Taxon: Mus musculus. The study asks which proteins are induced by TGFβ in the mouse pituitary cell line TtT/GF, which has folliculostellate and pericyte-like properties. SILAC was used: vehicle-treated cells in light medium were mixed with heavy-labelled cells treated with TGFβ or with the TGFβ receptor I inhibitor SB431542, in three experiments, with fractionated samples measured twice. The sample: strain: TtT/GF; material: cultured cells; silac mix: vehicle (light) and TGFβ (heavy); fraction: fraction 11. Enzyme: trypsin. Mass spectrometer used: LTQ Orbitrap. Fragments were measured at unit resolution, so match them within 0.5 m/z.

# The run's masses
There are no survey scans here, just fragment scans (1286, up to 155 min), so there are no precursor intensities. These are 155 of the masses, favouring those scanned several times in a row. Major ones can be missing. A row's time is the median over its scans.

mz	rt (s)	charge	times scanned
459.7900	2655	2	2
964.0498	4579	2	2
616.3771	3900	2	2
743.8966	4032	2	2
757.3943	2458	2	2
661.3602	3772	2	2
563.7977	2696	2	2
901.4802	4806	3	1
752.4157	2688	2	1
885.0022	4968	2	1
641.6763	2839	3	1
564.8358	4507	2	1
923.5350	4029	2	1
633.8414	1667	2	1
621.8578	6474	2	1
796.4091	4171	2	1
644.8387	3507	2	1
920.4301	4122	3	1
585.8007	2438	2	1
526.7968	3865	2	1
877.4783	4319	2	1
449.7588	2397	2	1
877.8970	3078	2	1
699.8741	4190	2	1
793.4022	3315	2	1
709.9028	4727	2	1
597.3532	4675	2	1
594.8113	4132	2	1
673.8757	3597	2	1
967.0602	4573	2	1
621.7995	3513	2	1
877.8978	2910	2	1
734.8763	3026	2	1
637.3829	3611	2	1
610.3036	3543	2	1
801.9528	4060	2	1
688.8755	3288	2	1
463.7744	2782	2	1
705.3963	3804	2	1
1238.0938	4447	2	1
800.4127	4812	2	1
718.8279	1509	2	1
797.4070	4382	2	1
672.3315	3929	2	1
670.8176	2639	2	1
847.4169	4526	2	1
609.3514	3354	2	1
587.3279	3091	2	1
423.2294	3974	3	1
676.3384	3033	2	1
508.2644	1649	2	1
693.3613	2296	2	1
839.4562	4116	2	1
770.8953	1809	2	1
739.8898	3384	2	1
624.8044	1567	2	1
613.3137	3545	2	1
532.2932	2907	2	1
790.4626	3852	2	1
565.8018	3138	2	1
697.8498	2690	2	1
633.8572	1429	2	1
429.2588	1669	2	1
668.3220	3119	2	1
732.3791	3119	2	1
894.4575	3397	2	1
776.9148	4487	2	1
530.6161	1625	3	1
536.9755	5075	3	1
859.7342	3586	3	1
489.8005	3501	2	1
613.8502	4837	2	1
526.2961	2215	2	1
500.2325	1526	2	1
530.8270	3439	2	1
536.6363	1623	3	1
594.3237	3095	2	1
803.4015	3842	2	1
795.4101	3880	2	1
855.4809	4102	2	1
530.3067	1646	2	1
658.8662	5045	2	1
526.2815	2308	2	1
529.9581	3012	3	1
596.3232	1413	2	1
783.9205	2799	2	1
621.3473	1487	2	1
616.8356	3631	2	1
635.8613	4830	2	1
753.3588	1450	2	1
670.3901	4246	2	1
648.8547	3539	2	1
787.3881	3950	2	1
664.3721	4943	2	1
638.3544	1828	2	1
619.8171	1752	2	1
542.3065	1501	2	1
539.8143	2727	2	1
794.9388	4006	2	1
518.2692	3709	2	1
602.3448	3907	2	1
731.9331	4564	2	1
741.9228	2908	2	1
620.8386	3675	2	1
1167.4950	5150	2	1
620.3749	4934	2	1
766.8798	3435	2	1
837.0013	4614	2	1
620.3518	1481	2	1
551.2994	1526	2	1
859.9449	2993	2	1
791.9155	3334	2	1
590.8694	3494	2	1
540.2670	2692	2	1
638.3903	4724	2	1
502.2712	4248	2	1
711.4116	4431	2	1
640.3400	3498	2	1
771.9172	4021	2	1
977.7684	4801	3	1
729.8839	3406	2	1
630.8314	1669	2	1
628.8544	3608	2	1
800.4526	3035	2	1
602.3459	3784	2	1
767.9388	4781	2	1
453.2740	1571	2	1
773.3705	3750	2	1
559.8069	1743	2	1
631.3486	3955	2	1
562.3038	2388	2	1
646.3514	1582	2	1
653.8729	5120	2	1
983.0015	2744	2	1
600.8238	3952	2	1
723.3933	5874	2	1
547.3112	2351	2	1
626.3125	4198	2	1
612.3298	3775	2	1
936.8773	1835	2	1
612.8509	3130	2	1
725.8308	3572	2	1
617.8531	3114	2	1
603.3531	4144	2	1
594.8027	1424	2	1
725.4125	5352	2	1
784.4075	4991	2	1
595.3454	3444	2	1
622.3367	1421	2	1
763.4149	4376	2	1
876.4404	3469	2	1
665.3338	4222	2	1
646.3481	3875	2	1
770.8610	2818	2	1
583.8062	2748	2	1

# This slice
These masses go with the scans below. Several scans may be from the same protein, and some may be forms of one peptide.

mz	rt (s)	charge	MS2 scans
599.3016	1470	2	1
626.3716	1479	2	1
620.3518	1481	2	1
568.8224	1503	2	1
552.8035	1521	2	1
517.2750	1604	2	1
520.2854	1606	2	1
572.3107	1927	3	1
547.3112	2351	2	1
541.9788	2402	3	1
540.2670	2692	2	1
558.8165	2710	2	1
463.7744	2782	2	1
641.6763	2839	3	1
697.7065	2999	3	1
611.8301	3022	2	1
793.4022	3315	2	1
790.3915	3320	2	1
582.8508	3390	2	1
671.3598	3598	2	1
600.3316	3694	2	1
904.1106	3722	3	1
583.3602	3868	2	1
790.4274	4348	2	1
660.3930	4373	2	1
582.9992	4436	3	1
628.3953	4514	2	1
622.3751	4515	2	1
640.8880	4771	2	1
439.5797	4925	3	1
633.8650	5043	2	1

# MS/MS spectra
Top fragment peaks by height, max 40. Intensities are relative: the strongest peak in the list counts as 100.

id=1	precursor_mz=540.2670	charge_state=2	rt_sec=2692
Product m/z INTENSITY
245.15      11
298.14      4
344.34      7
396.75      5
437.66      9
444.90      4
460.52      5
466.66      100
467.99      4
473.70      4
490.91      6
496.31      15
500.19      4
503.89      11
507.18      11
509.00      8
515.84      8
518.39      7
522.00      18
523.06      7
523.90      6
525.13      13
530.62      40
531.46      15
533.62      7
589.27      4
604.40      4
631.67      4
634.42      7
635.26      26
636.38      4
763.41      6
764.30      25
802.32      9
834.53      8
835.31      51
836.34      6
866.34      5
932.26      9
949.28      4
What it could be:
#1 FPAEQYYR[Label:13C(6)]	very strong, 99%
Protein: Translin (Tsn, Q62348)
Peak identities:
245.15: b2
298.14: b3-H2O
466.66: y7^2
507.18: y3
635.26: y4
636.38: y4+i
764.30: y5
835.31: y6
836.34: y6+i
932.26: y7

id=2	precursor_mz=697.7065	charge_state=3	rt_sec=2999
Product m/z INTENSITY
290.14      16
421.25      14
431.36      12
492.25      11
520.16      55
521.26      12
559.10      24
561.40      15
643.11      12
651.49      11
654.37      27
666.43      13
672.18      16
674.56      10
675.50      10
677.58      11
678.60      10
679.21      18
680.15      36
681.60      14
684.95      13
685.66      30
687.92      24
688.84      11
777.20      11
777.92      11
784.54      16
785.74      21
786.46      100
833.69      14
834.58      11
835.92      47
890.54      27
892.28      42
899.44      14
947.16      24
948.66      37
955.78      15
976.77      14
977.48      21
What it could be:
#1 HGLLVPNNTTDQELQHIR[Label:13C(6)]	very strong, 99%
Protein: Eukaryotic translation initiation factor 6 (Eif6, O55135)
Peak identities:
421.25: b4
431.36: y3
492.25: y12^3 or a5
520.16: b5
521.26: b5+i
559.10: y4
672.18: y5
786.46: y13^2
835.92: y14^2
892.28: y15^2
899.44: b16^2
948.66: y16^2
955.78: b17^2
977.48: y17^2

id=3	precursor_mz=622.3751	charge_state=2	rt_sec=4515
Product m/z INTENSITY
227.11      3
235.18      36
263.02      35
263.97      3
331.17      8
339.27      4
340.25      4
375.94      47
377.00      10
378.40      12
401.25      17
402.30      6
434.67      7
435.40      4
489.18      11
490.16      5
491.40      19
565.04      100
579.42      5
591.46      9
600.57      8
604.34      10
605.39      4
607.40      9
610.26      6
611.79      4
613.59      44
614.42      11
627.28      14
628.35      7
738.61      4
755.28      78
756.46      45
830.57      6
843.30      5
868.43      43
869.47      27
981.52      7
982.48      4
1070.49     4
What it could be:
#1 DFLLKPELLR	very strong, 99%
Protein: Spliceosome RNA helicase Ddx39b (Ddx39b, Q9Z1N5) (or a close relative)
Peak identities:
235.18: a2
263.02: b2
375.94: b3
377.00: b3+i
378.40: y6^2
401.25: y3
402.30: y3+i
434.67: y7^2
489.18: b4
490.16: b4+i
491.40: y8^2
565.04: y9^2
610.26: y5-NH3
613.59: parent-H2O^2
627.28: y5
628.35: y5+i
755.28: y6
756.46: y6+i
843.30: b7
868.43: y7
869.47: y7+i
981.52: y8
982.48: y8+i

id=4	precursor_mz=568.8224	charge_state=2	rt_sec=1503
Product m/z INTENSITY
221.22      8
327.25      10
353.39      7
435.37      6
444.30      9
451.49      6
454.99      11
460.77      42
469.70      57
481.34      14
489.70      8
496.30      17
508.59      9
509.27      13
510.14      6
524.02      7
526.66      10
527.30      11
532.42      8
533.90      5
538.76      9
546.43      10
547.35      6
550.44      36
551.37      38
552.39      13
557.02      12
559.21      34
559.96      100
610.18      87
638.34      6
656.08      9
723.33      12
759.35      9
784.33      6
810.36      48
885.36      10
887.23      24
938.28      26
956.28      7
What it could be:
#1 VVQSLEQTAR[Label:13C(6)]	very strong, 99%
Protein: Translin (Tsn, Q62348)
Peak identities:
327.25: b3
469.70: y8^2
481.34: y4
509.27: b5-H2O
527.30: b5
559.96: parent-H2O^2
610.18: y5
638.34: b6-H2O
656.08: b6
723.33: y6
784.33: b7
810.36: y7
885.36: b8
938.28: y8 or b9-H2O
956.28: b9

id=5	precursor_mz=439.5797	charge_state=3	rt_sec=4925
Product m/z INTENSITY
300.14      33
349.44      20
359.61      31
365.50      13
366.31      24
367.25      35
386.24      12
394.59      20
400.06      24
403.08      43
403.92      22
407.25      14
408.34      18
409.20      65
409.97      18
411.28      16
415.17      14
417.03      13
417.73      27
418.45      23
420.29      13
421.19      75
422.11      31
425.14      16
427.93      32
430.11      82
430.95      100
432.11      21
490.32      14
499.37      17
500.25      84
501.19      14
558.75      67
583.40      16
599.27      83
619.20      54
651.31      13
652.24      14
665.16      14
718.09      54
What it could be:
#1 TVTAMDVVYALK[Label:13C(6)]	moderate, 80%
Protein: Histone H4 (H4c1, P62806), if the peptide is right
Peak identities:
359.61: b7^2
407.25: y7^2
409.20: b8^2
500.25: y4
501.19: y4+i
558.75: y10^2
599.27: y5
619.20: b6
718.09: b7

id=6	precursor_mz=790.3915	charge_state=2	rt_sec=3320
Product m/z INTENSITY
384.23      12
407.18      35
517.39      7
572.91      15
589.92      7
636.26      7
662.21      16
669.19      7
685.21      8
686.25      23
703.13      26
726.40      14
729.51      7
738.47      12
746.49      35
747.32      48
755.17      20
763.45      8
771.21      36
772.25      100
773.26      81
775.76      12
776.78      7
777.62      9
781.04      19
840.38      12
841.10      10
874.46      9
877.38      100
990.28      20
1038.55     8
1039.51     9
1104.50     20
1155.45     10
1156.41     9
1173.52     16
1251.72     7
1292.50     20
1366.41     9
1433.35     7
What it could be:
#1 VNDFNLSPGTQPYK	very strong, 98%
Protein: Eukaryotic translation initiation factor 2A (Eif2a, Q8BJW6)
Peak identities:
407.18: y3
517.39: y4-H2O
636.26: y5
685.21: b6-H2O
686.25: b6-NH3
772.25: b7-H2O
877.38: y8
1104.50: y10
1155.45: b11-H2O
1173.52: b11
1251.72: y11

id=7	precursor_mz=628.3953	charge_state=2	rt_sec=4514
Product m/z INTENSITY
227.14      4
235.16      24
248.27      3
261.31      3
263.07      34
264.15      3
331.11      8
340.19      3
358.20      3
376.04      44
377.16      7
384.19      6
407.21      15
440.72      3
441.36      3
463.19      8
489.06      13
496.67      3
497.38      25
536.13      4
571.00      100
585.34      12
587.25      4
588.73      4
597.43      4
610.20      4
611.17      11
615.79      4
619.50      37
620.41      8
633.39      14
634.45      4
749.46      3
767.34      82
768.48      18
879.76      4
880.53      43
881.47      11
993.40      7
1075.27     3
Relative to scan 3, the neutral mass is about 12.04 Da heavier. The peaks in common include that scan's b2, b3 and b4. Moved by the same mass, divided by the ion's charge: scan 3's y6 to 767.34, y6^2 to 384.19, y7 to 880.53, y7^2 to 440.72, y8 to 993.40.
What it could be:
#1 DFLLK[Label:13C(6)]PELLR[Label:13C(6)]	very strong, 99%
Protein: Spliceosome RNA helicase Ddx39b (Ddx39b, Q9Z1N5) (or a close relative)
Peak identities:
235.16: a2
263.07: b2
358.20: b3-H2O
376.04: b3
377.16: b3+i
384.19: y6^2
407.21: y3
440.72: y7^2
489.06: b4
497.38: y8^2
536.13: y4
571.00: y9^2
619.50: parent-H2O^2
633.39: y5
634.45: y5+i
749.46: y6-H2O
767.34: y6
768.48: y6+i
880.53: y7
881.47: y7+i
993.40: y8

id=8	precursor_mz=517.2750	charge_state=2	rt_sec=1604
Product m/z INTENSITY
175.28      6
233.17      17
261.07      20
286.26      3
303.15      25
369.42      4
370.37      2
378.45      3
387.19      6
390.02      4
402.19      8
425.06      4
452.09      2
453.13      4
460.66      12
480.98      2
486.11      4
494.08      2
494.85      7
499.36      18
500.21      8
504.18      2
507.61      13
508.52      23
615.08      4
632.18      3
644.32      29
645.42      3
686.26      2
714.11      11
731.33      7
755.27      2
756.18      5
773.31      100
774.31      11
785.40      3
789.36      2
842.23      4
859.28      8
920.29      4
What it could be:
#1 LFEQNVQR	very strong, 99%
Protein: NEDD8-conjugating enzyme Ubc12 (Ube2m, P61082)
Peak identities:
233.17: a2
261.07: b2
303.15: y2
387.19: y6^2
390.02: b3
402.19: y3
460.66: y7^2
508.52: parent-H2O^2
632.18: b5
644.32: y5
645.42: y5+i
731.33: b6
755.27: y6-H2O
773.31: y6
774.31: y6+i
859.28: b7
920.29: y7

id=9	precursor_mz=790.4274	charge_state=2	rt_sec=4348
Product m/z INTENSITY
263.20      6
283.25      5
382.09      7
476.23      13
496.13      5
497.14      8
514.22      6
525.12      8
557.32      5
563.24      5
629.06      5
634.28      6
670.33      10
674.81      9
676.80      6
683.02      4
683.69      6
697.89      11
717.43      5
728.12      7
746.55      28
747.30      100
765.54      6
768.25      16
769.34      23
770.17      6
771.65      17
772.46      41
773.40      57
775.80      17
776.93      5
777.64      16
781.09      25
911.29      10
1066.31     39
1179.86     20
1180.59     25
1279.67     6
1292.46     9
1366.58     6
What it could be:
#1 VNSVNPTVVLTDMGK[Label:13C(6)]	very strong, 99%
Protein: Carbonyl reductase [NADPH] 2 (Cbr2, P08074)
Peak identities:
283.25: b3-H2O
382.09: b4-H2O
476.23: y9-H2O^2
496.13: b5-H2O
497.14: b5-NH3
514.22: b5
557.32: y5
670.33: y6
674.81: y13-H2O^2
683.69: y13^2
769.34: y7
770.17: y7+i
781.09: parent-H2O^2
1066.31: y10
1180.59: y11
1279.67: y12
1366.58: y13

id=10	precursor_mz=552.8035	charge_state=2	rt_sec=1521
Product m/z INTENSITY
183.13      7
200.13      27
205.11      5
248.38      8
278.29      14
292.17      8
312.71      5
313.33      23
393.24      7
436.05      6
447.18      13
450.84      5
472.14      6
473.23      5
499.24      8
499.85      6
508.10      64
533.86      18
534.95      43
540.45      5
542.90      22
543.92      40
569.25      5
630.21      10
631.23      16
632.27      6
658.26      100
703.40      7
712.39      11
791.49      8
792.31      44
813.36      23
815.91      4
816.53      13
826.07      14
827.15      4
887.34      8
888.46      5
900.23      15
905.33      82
What it could be:
#1 AQLK[Label:13C(6)]PPATSDA	very strong, 99%
Protein: Integrin alpha-5 (Itga5, P11688)
Peak identities:
183.13: b2-NH3
200.13: b2
205.11: y2
292.17: y3
313.33: b3
393.24: y4
447.18: b4
508.10: b10^2 or y10-H2O^2
543.92: parent-H2O^2
658.26: y7
712.39: b7
792.31: y8
813.36: b8
887.34: y9-H2O
900.23: b9
905.33: y9

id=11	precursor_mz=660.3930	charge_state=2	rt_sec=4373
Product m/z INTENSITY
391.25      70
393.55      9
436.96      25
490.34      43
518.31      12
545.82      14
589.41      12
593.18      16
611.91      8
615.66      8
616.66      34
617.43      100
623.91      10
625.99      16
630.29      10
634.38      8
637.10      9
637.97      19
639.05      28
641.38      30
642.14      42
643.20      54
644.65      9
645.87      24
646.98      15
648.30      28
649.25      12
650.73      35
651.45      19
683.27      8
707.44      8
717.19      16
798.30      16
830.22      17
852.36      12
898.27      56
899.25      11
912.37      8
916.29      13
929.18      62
What it could be:
#1 VLDQFQVVPLR[Label:13C(6)]	weak, 45%
Protein: VPS10 domain-containing receptor SorCS2 (Sorcs2, Q9EPR5), if the peptide is right
Peak identities:
391.25: y3
490.34: y4
589.41: y5
651.45: parent-H2O^2
717.19: y6
830.22: b7
912.37: b8-NH3
929.18: b8

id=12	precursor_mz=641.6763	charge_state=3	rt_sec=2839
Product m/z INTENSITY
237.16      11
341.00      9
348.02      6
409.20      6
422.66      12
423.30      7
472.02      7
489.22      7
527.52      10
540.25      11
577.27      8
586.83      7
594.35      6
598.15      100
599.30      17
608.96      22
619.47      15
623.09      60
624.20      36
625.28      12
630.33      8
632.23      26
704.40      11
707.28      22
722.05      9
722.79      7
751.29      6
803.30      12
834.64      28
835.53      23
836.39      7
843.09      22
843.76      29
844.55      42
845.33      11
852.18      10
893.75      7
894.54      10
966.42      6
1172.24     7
What it could be:
#1 HVEDGNVTVQHAALSALR[Label:13C(6)]	strong, 90%
Protein: Rap1 GTPase-GDP dissociation stimulator 1 (Rap1gds1, E9Q912)
Peak identities:
237.16: b2
422.66: y8^2
527.52: y10-H2O^2
540.25: b10^2
586.83: y11^2
608.96: b11^2
619.47: y6-NH3
707.28: y7
722.05: y14^2
751.29: b7
843.76: y16^2
844.55: y8
852.18: b8
893.75: y17^2

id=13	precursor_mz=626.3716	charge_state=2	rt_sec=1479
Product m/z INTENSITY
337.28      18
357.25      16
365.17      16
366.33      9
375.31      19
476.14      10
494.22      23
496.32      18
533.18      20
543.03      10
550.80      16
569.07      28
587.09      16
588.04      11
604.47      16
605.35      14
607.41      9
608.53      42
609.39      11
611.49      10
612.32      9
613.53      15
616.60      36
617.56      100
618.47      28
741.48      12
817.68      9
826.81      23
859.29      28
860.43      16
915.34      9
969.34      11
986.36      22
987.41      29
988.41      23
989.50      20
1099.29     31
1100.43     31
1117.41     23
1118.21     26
What it could be:
#1 K[Label:13C(6)]EETQPPVALK[Label:13C(6)]	very strong, 99%
Protein: SERPINE1 mRNA-binding protein 1 (Serbp1, Q9CY58)
Peak identities:
337.28: y3
365.17: a3
476.14: b4-H2O
494.22: b4
533.18: y5
617.56: parent-H2O^2
859.29: y8
860.43: y8+i
915.34: b8
969.34: b9-NH3
986.36: b9
1099.29: b10
1117.41: y10

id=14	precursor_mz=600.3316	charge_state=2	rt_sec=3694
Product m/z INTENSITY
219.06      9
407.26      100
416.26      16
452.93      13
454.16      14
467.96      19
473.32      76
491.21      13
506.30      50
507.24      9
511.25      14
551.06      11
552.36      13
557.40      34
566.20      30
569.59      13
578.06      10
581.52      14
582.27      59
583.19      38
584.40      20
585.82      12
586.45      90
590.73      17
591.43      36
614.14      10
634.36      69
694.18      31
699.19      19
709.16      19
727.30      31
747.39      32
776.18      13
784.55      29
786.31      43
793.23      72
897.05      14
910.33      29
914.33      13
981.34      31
What it could be:
#1 AFAYLQVPER[Label:13C(6)]	very strong, 99%
Protein: Basement membrane-specific heparan sulfate proteoglycan core protein (Hspg2, Q05793)
Peak identities:
219.06: b2
407.26: y3
452.93: b4
491.21: y8^2
506.30: y4
507.24: y4+i
566.20: b5
591.43: parent-H2O^2
634.36: y5
694.18: b6
747.39: y6
776.18: b7-NH3
793.23: b7
910.33: y7
981.34: y8

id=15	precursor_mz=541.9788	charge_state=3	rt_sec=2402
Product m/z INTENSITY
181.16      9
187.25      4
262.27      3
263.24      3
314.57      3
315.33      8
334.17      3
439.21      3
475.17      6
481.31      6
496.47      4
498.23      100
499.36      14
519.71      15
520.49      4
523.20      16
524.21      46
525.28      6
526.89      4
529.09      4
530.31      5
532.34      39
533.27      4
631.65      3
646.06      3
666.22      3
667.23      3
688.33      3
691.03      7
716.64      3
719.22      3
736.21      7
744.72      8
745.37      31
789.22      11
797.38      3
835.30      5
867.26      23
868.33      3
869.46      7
What it could be:
#1 K[Label:13C(6)]GVAINFVTEEDK[Label:13C(6)]R[Label:13C(6)]	very strong, 99%
Protein: Eukaryotic initiation factor 4A-II (Eif4a2, P10630)
Peak identities:
181.16: y1
315.33: y2
475.17: b5
524.21: b10-H2O^2
631.65: y10^2
688.33: y5
745.37: y13^2
789.22: y6
835.30: b8

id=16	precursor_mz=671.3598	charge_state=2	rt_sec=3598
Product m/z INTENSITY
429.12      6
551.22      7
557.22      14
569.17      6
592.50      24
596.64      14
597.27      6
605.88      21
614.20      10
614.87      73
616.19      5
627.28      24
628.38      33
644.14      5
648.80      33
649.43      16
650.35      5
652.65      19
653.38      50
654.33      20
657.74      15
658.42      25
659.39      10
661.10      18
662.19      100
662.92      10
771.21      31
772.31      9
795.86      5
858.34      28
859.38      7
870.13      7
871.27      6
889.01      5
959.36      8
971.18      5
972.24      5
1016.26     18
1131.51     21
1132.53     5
What it could be:
#1 LPDGTSLTQTFR[Label:13C(6)]	very strong, 99%
Protein: UBX domain-containing protein 1 (Ubxn1, Q922Y1)
Peak identities:
429.12: y3
557.22: y4
605.88: y11-H2O^2
614.87: y11^2
658.42: y5
659.39: y5+i
662.19: parent-H2O^2
771.21: y6
772.31: y6+i
858.34: y7
859.38: y7+i
959.36: y8
1016.26: y9
1131.51: y10
1132.53: y10+i

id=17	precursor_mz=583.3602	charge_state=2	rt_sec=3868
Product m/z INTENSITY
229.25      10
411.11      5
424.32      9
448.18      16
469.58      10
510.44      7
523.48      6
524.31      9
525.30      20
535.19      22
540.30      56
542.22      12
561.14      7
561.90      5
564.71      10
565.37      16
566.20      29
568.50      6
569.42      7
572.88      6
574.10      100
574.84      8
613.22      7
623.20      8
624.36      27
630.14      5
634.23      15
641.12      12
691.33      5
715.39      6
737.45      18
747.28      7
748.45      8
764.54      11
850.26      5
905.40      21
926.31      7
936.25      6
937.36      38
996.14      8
What it could be:
#1 VESLLVTAISK[Label:13C(6)]	very strong, 99%
Protein: ATP-dependent RNA helicase DHX15 (Dhx15, O35286)
Peak identities:
229.25: b2
411.11: b4-H2O
424.32: y4
469.58: y9^2
524.31: b5-H2O
525.30: y5
542.22: b5
574.10: parent-H2O^2
623.20: b6-H2O
624.36: y6
641.12: b6
737.45: y7
937.36: y9

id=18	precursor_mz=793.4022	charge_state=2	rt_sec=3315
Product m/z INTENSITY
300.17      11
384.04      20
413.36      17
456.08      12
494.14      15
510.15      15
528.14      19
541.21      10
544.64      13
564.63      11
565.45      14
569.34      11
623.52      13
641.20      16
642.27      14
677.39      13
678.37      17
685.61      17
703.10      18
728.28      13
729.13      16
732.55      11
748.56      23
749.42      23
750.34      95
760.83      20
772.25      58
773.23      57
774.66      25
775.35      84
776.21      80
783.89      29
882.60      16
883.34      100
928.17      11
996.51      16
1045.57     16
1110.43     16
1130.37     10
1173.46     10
Relative to scan 6, this peptide measures about 6.02 Da heavier. The peaks in common include that scan's b11. Shifted by that mass: scan 6's y3 to 413.36, y8 to 883.34, y10 to 1110.43.
What it could be:
#1 VNDFNLSPGTQPYK[Label:13C(6)]	strong, 90%
Protein: Eukaryotic translation initiation factor 2A (Eif2a, Q8BJW6)
Peak identities:
413.36: y3
541.21: y4
703.10: b6
772.25: b7-H2O
883.34: y8
996.51: y9
1045.57: b10
1110.43: y10
1173.46: b11

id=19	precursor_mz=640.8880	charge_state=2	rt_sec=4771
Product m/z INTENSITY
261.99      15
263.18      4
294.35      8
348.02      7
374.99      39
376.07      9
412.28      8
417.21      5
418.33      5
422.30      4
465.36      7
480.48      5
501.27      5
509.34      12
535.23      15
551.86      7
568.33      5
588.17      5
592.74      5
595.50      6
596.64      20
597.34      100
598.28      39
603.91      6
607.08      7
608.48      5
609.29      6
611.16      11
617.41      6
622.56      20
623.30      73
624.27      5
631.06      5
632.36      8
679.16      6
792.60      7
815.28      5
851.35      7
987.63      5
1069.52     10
What it could be:
#1 VLEFIAVSQLR[Label:13C(6)]	strong, 85%
Protein: Lon protease homolog, mitochondrial (Lonp1, Q8CGK3)
Peak identities:
294.35: y2
422.30: y3
509.34: y4
535.23: y9^2
608.48: y5
792.60: y7
987.63: b9

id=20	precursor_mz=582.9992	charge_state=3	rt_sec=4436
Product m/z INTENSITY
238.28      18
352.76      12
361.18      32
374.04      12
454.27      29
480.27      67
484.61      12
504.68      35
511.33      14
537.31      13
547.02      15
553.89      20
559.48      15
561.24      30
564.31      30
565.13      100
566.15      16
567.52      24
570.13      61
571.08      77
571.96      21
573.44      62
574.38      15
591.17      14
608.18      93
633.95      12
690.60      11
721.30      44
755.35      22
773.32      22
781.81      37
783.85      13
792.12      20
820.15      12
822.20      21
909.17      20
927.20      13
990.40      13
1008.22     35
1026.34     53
What it could be:
#1 LASIVEQVSVLQNQGR[Label:13C(6)]	very strong, 99%
Protein: Delta-1-pyrroline-5-carboxylate synthase (Aldh18a1, Q9Z110)
Peak identities:
238.28: y2
361.18: y6^2
454.27: y8^2
480.27: y4
504.68: b10-H2O^2
561.24: b11-H2O^2
570.13: b11^2
591.17: y5-NH3
608.18: y5
721.30: y6
755.35: b14^2
781.81: y14^2
783.85: b15^2
820.15: y7
1026.34: b10

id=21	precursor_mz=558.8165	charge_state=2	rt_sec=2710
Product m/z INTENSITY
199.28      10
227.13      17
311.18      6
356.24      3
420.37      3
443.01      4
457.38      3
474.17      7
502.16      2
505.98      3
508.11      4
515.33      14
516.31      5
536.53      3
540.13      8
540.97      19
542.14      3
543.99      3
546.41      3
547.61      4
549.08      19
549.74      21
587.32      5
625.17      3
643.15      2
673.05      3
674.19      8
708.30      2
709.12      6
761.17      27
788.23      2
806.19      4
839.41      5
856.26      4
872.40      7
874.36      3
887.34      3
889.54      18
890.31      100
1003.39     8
What it could be:
#1 ILESSLYSAK[Label:13C(6)]	very strong, 99%
Protein: Integrin alpha-5 (Itga5, P11688)
Peak identities:
199.28: a2
227.13: b2
311.18: y3
356.24: b3
443.01: b4
474.17: y4
549.74: parent-H2O^2
587.32: y5
625.17: b6-H2O
643.15: b6
674.19: y6
761.17: y7
788.23: b7-H2O
806.19: b7
872.40: y8-H2O
890.31: y8
1003.39: y9

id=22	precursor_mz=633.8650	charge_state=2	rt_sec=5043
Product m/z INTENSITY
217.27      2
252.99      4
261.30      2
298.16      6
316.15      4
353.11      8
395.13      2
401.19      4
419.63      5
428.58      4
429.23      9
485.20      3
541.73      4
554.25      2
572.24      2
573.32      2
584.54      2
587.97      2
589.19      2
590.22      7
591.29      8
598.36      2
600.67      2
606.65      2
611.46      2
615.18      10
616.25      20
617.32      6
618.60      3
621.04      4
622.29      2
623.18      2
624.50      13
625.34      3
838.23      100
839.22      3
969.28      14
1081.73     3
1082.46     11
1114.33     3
What it could be:
#1 IALMPLFQAEK[Label:13C(6)]	very strong, 99%
Protein: NADH dehydrogenase [ubiquinone] 1 alpha subcomplex subunit 13 (Ndufa13, Q9ERS2)
Peak identities:
298.16: b3
353.11: y3
401.19: a4
419.63: y7^2
429.23: b4
485.20: y8^2
541.73: y9^2
624.50: parent-H2O^2
838.23: y7
839.22: y7+i
969.28: y8
1082.46: y9
1114.33: b10

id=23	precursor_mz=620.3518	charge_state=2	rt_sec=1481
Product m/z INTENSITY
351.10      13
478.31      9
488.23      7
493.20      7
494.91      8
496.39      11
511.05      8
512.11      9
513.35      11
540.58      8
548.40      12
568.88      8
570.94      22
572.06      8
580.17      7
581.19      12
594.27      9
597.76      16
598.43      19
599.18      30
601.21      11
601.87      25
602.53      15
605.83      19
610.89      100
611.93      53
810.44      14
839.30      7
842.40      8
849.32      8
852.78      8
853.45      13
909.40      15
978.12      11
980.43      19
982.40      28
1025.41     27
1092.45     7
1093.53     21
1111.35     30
What it could be:
#1 KEETQPPVALK	very strong, 99%
Protein: SERPINE1 mRNA-binding protein 1 (Serbp1, Q9CY58)
Peak identities:
488.23: b4
599.18: b5-NH3
610.89: parent-H2O^2
810.44: b7
853.45: y8
909.40: b8
980.43: b9
982.40: y9
1093.53: b10
1111.35: y10

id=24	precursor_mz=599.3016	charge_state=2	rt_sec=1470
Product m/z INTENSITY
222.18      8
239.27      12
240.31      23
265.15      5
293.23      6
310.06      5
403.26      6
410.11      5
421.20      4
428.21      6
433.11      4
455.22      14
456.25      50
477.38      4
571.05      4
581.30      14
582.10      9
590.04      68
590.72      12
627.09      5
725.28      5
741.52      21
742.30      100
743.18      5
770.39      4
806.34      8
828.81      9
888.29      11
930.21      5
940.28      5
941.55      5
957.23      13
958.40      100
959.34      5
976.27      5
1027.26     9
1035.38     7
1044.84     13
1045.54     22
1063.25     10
What it could be:
#1 R[Label:13C(6)]FPGYDSESK[Label:13C(6)]	very strong, 99%
Protein: Large ribosomal subunit protein uL18 (Rpl5, P47962)
Peak identities:
222.18: y2-H2O
240.31: y2
293.23: b2-NH3
310.06: b2
456.25: y4
571.05: y5
590.04: parent-H2O^2
725.28: b6-NH3
742.30: b6
743.18: b6+i
888.29: y8
940.28: b8-H2O
941.55: b8-NH3
958.40: b8
959.34: b8+i
1027.26: b9-H2O
1035.38: y9
1045.54: b9

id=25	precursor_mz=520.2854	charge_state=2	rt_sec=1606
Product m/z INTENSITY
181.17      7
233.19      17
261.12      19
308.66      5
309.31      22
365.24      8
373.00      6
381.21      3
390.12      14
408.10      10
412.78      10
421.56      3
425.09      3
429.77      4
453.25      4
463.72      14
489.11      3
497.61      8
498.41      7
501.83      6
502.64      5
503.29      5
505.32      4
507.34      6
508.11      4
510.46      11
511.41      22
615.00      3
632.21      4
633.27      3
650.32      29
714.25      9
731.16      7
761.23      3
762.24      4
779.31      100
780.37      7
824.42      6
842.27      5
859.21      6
Against scan 8, the neutral mass is about 6.02 Da heavier. The peaks in common include that scan's b2, b3, b5, b6 and b7. Shifted by that mass, divided by the ion's charge: scan 8's y2 to 309.31, y3 to 408.10, y5 to 650.32, y6 to 779.31, y7^2 to 463.72.
What it could be:
#1 LFEQNVQR[Label:13C(6)]	very strong, 99%
Protein: NEDD8-conjugating enzyme Ubc12 (Ube2m, P61082)
Peak identities:
181.17: y1
233.19: a2
261.12: b2
309.31: y2
390.12: b3
408.10: y3
463.72: y7^2
505.32: y4-NH3
511.41: parent-H2O^2
632.21: b5
650.32: y5
714.25: b6-NH3
731.16: b6
761.23: y6-H2O
762.24: y6-NH3
779.31: y6
780.37: y6+i
842.27: b7-NH3
859.21: b7

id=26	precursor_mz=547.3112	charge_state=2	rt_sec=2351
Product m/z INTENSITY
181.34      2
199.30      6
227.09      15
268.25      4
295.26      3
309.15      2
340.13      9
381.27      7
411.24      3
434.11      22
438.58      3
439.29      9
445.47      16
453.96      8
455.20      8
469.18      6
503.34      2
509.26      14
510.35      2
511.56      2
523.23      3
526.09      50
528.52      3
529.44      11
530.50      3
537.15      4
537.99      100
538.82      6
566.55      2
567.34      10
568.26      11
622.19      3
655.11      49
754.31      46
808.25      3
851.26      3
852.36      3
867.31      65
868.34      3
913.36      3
What it could be:
#1 LIIVEGC[Carbamidomethyl]QR[Label:13C(6)]	very strong, 99%
Protein: Sodium/potassium-transporting ATPase subunit alpha-1 (Atp1a1, Q8VDN2) (or a close relative)
Peak identities:
227.09: b2
309.15: y2
340.13: b3
411.24: a4
434.11: y7^2
439.29: b4
469.18: y3
526.09: y4
537.99: parent-H2O^2
568.26: b5
655.11: y5
754.31: y6
867.31: y7
868.34: y7+i
913.36: b8

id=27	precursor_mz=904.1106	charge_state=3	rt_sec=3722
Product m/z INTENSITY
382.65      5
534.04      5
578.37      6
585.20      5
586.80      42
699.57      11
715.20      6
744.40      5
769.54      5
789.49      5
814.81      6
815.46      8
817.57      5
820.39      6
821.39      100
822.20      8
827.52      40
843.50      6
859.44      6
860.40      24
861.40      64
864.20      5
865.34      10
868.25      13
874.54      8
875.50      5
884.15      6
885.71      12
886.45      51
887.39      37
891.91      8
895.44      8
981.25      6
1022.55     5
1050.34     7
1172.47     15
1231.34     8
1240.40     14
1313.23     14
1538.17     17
What it could be:
#1 MVPPDAPSSVSTGSPQPPSFTYAQQK[Label:13C(6)]	strong, 90%
Protein: Zyxin (Zyx, Q62523)
Peak identities:
586.80: y10^2
699.57: y12^2
744.40: y6
864.20: b9-H2O
865.34: y16^2
981.25: b10
1172.47: y10
1240.40: y24^2
1313.23: b14

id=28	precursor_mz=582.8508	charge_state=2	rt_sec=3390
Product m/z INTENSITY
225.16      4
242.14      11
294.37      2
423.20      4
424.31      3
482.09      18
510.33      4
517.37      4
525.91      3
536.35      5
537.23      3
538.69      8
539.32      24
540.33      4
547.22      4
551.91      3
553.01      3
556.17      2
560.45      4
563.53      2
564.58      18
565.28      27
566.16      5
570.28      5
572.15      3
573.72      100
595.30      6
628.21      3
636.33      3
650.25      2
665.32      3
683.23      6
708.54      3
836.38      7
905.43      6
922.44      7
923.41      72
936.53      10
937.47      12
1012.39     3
What it could be:
#1 LQSQLLSIEK[Label:13C(6)]	weak, 50%
#2 LQSQLLSLEK[Label:13C(6)]	weak, 50%
The I/L forms fit the peaks equally well.
Protein: Dynamin-1 (Dnm1, P39053) (or a close relative)
Peak identities for the first candidate:
225.16: b2-NH3
242.14: b2
482.09: y4
570.28: b5
573.72: parent-H2O^2
595.30: y5
665.32: b6-H2O
683.23: b6
708.54: y6
836.38: y7
905.43: y8-H2O
923.41: y8
1012.39: b9

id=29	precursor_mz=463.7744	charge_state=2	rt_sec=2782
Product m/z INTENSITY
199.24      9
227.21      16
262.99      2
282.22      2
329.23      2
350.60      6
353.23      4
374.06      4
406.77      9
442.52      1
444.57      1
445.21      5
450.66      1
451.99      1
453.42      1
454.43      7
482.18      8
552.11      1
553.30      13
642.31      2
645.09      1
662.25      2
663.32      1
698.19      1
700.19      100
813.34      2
What it could be:
#1 ILFAEATR[Label:13C(6)]	very strong, 99%
Protein: 26S proteasome non-ATPase regulatory subunit 8 (Psmd8, Q9CX56)
Peak identities:
199.24: a2
227.21: b2
350.60: y6^2
353.23: y3
374.06: b3
445.21: b4
482.18: y4
553.30: y5
700.19: y6
813.34: y7

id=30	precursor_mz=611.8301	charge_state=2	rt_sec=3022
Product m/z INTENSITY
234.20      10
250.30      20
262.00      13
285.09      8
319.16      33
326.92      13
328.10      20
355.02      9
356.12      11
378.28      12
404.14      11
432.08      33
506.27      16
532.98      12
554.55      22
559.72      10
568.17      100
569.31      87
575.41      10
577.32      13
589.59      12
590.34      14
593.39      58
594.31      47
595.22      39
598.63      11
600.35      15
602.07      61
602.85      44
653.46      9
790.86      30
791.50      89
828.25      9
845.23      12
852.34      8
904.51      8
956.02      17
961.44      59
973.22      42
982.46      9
What it could be:
#1 NFGIGQDIQPK[Label:13C(6)]	very strong, 99%
Protein: Large ribosomal subunit protein eL8 (Rpl7a, P12970)
Peak identities:
234.20: a2
250.30: y2
262.00: b2
319.16: b3
378.28: y3
404.14: a4
432.08: b4
600.35: b6-NH3
791.50: y7
828.25: b8-NH3
845.23: b8
904.51: y8
961.44: y9
973.22: b9

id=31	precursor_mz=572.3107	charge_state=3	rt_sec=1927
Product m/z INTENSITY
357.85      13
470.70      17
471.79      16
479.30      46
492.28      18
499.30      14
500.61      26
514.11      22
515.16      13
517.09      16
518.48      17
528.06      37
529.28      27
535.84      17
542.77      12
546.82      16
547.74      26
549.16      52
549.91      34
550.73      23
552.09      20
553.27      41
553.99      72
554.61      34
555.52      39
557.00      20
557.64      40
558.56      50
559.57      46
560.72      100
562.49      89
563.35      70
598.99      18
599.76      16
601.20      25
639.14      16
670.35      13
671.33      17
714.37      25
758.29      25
What it could be:
#1 VR[Label:13C(6)]PEIINESGNPSYK[Label:13C(6)]	very weak, 30%
Protein: Thioredoxin domain-containing protein 12 (Txndc12, Q9CQU0), if the peptide is right
Peak identities:
357.85: b6^2
479.30: b8^2
557.64: y10^2
601.20: b5
671.33: y6
714.37: b6
758.29: y7

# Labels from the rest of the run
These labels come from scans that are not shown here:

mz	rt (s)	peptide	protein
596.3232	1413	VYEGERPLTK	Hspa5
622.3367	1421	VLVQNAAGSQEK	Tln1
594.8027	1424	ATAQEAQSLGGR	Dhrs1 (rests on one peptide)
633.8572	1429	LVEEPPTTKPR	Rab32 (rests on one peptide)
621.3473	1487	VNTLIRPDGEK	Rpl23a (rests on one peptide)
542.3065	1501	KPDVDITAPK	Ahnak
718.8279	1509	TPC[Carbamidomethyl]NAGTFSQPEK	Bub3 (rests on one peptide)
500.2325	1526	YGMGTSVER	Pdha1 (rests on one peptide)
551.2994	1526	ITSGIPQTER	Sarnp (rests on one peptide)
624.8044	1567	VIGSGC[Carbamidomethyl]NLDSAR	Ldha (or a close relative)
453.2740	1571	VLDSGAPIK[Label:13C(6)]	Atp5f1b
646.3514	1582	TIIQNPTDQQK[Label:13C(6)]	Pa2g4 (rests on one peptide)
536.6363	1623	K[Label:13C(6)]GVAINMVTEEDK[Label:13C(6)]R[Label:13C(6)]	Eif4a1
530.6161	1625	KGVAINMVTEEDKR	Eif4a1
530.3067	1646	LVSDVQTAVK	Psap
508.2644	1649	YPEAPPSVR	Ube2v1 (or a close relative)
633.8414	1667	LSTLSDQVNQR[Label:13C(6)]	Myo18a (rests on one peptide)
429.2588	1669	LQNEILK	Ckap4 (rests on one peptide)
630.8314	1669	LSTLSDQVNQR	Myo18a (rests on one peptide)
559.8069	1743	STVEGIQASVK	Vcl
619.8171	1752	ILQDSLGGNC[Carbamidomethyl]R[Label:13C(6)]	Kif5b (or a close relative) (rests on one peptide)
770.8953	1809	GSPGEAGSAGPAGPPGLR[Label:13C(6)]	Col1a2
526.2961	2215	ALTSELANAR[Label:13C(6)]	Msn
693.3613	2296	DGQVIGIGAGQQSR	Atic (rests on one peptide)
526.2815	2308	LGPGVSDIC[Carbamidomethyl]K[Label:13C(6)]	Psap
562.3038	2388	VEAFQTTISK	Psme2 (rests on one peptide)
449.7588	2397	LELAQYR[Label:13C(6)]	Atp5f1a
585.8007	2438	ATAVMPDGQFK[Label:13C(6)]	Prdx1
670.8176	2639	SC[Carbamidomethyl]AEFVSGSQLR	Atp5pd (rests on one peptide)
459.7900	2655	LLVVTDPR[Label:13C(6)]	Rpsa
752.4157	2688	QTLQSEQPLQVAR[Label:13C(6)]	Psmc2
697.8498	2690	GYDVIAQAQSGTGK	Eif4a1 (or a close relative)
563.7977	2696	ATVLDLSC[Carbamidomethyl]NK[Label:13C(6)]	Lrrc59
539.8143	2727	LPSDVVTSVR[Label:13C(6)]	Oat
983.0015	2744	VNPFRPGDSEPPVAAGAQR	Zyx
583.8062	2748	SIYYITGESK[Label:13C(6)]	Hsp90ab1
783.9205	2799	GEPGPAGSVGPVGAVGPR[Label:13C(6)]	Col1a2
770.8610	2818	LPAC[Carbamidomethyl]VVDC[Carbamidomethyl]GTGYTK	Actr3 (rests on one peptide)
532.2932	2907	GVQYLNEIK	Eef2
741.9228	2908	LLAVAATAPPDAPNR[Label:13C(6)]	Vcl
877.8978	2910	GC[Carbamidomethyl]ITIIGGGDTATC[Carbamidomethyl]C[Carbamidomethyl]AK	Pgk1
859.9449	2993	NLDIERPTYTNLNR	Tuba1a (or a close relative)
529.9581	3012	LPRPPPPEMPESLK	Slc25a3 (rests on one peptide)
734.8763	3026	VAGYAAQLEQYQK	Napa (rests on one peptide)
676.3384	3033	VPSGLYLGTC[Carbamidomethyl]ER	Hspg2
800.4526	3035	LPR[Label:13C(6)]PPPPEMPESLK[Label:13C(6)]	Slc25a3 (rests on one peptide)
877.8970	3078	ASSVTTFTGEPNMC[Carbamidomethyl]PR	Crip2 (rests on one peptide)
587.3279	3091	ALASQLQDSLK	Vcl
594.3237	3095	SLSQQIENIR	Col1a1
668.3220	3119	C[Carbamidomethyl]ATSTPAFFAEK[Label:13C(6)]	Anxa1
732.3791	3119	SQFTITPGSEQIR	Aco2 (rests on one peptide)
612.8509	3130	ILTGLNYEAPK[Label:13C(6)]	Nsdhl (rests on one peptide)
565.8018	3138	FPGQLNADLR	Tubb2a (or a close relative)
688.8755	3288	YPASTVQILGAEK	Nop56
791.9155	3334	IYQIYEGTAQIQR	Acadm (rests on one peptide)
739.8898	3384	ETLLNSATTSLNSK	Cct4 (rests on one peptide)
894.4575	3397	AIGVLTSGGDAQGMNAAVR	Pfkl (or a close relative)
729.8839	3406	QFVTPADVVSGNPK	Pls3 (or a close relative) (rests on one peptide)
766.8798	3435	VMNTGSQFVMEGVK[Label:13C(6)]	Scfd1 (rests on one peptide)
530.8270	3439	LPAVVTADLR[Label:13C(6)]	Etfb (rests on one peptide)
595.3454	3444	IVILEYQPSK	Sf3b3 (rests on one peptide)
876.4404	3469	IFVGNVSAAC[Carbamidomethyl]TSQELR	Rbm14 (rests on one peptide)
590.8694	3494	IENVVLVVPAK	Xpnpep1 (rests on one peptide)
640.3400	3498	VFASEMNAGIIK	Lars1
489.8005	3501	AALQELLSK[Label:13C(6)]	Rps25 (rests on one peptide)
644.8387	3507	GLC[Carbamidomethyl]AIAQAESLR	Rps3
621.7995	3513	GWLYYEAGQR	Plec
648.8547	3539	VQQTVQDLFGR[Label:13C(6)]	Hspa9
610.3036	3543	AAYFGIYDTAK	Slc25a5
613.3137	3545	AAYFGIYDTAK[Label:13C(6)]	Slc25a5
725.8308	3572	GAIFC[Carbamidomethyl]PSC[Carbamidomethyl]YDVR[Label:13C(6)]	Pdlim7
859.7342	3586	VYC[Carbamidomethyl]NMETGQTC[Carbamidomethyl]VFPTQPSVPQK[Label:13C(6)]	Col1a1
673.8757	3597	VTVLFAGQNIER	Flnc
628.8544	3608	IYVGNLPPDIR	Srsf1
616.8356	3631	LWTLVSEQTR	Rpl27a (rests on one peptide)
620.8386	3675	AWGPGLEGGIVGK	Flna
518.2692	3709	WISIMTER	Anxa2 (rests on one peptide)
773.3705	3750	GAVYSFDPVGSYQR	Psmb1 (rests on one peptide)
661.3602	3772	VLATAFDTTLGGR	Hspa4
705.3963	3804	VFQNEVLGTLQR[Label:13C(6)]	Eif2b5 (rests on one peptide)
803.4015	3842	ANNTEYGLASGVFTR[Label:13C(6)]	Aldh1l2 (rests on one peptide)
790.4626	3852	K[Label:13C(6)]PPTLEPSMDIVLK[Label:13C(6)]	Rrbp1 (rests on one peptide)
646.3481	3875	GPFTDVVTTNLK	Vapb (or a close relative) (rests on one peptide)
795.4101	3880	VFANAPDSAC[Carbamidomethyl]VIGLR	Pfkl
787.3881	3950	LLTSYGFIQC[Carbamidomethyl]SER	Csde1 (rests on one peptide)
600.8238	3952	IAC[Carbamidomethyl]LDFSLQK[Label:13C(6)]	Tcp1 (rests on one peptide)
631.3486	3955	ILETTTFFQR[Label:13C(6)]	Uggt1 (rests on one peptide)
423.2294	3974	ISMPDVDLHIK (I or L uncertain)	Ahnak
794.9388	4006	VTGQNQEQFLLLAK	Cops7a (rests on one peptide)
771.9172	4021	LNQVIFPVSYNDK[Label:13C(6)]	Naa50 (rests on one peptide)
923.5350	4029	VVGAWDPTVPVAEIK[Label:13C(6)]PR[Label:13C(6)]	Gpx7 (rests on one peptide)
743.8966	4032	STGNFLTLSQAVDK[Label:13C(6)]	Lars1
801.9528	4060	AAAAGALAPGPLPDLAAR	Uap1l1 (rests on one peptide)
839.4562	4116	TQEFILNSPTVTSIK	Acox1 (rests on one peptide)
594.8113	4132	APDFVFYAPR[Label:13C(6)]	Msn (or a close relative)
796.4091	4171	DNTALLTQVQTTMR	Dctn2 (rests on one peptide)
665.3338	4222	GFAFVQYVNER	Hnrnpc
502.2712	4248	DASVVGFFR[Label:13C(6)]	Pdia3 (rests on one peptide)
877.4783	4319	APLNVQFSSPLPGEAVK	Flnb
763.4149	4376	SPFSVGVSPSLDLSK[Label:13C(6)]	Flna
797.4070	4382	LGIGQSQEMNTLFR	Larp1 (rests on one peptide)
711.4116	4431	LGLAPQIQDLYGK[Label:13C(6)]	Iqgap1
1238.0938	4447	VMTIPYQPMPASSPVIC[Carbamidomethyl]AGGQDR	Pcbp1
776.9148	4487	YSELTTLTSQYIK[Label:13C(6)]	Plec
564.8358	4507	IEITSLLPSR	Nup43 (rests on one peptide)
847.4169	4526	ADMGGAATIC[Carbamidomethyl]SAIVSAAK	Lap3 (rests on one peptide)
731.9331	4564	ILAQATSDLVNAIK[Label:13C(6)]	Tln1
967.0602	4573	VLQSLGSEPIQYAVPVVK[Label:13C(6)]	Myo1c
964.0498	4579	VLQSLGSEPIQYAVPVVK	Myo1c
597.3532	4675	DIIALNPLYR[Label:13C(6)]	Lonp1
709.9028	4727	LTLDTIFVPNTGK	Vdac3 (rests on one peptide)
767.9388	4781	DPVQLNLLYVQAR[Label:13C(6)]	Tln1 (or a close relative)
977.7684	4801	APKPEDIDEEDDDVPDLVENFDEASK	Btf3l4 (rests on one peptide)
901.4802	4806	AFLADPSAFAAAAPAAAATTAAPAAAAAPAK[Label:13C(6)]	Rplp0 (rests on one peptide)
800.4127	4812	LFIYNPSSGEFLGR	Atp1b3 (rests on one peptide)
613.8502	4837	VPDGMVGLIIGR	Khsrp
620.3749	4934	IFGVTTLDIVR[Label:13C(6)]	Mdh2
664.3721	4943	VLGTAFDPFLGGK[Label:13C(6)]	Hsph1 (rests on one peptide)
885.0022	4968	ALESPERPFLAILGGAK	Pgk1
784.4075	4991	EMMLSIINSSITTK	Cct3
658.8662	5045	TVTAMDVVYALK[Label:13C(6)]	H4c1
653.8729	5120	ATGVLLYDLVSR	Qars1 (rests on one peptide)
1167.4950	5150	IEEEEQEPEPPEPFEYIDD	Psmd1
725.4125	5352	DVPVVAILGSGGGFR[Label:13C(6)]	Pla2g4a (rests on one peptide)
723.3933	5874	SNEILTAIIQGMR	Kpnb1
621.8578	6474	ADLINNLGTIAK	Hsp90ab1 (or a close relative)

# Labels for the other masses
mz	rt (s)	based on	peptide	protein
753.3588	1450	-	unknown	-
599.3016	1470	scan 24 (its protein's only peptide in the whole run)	R[Label:13C(6)]FPGYDSESK[Label:13C(6)]	Rpl5 (rests on one peptide)
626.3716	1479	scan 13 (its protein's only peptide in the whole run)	K[Label:13C(6)]EETQPPVALK[Label:13C(6)]	Serbp1 (rests on one peptide)
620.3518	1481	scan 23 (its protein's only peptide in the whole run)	KEETQPPVALK	Serbp1 (rests on one peptide)
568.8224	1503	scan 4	VVQSLEQTAR[Label:13C(6)]	Tsn
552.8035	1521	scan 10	AQLK[Label:13C(6)]PPATSDA	Itga5
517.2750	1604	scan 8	LFEQNVQR	Ube2m
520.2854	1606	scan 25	LFEQNVQR[Label:13C(6)]	Ube2m
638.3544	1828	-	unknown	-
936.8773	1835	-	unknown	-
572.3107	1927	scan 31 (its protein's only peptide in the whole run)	VR[Label:13C(6)]PEIINESGNPSYK[Label:13C(6)] (only a guess)	Txndc12, if the peptide is right (rests on one peptide)
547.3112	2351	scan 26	LIIVEGC[Carbamidomethyl]QR[Label:13C(6)]	Atp1a1 (or a close relative)
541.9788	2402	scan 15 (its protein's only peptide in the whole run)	K[Label:13C(6)]GVAINFVTEEDK[Label:13C(6)]R[Label:13C(6)]	Eif4a2 (rests on one peptide)
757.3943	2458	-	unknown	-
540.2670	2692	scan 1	FPAEQYYR[Label:13C(6)]	Tsn
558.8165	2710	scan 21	ILESSLYSAK[Label:13C(6)]	Itga5
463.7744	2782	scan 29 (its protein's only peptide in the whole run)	ILFAEATR[Label:13C(6)]	Psmd8 (rests on one peptide)
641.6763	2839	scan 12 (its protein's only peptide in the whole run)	HVEDGNVTVQHAALSALR[Label:13C(6)]	Rap1gds1 (rests on one peptide)
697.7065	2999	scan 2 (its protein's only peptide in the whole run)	HGLLVPNNTTDQELQHIR[Label:13C(6)]	Eif6 (rests on one peptide)
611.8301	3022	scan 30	NFGIGQDIQPK[Label:13C(6)]	Rpl7a
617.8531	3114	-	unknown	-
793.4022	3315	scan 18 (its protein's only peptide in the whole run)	VNDFNLSPGTQPYK[Label:13C(6)]	Eif2a (rests on one peptide)
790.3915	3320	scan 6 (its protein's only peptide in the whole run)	VNDFNLSPGTQPYK	Eif2a (rests on one peptide)
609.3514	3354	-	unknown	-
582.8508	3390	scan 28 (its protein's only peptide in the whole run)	LQSQLLSIEK[Label:13C(6)] (I or L uncertain)	Dnm1 (or a close relative) (rests on one peptide)
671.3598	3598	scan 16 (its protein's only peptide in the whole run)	LPDGTSLTQTFR[Label:13C(6)]	Ubxn1 (rests on one peptide)
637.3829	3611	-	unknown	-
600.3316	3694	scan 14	AFAYLQVPER[Label:13C(6)]	Hspg2
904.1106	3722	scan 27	MVPPDAPSSVSTGSPQPPSFTYAQQK[Label:13C(6)]	Zyx
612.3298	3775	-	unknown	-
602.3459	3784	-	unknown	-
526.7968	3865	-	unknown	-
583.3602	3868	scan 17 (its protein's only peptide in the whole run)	VESLLVTAISK[Label:13C(6)]	Dhx15 (rests on one peptide)
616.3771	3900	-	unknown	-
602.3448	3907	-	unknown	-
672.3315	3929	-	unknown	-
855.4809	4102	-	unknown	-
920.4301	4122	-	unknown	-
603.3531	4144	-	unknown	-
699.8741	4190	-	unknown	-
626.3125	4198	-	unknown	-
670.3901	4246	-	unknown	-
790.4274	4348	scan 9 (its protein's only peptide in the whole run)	VNSVNPTVVLTDMGK[Label:13C(6)]	Cbr2 (rests on one peptide)
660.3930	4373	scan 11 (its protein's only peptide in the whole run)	VLDQFQVVPLR[Label:13C(6)] (only a guess)	Sorcs2, if the peptide is right (rests on one peptide)
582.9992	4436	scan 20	LASIVEQVSVLQNQGR[Label:13C(6)]	Aldh18a1
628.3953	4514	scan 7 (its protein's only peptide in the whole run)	DFLLK[Label:13C(6)]PELLR[Label:13C(6)]	Ddx39b (or a close relative) (rests on one peptide)
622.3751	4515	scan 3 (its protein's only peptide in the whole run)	DFLLKPELLR	Ddx39b (or a close relative) (rests on one peptide)
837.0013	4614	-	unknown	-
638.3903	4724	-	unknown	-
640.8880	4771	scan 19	VLEFIAVSQLR[Label:13C(6)]	Lonp1
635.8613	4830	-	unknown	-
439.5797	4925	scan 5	TVTAMDVVYALK[Label:13C(6)] (uncertain)	H4c1, if the peptide is right
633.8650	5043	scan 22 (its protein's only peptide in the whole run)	IALMPLFQAEK[Label:13C(6)]	Ndufa13 (rests on one peptide)
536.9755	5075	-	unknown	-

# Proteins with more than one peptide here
- Scans 1 and 4: 2 peptides of Translin (Tsn, Q62348). These scans cover residues 27-36 and 79-86 of its 228 residues.
- Scans 10 and 21: 2 peptides of Integrin alpha-5 (Itga5, P11688). These scans cover residues 123-132 and 1043-1053 of its 1053 residues.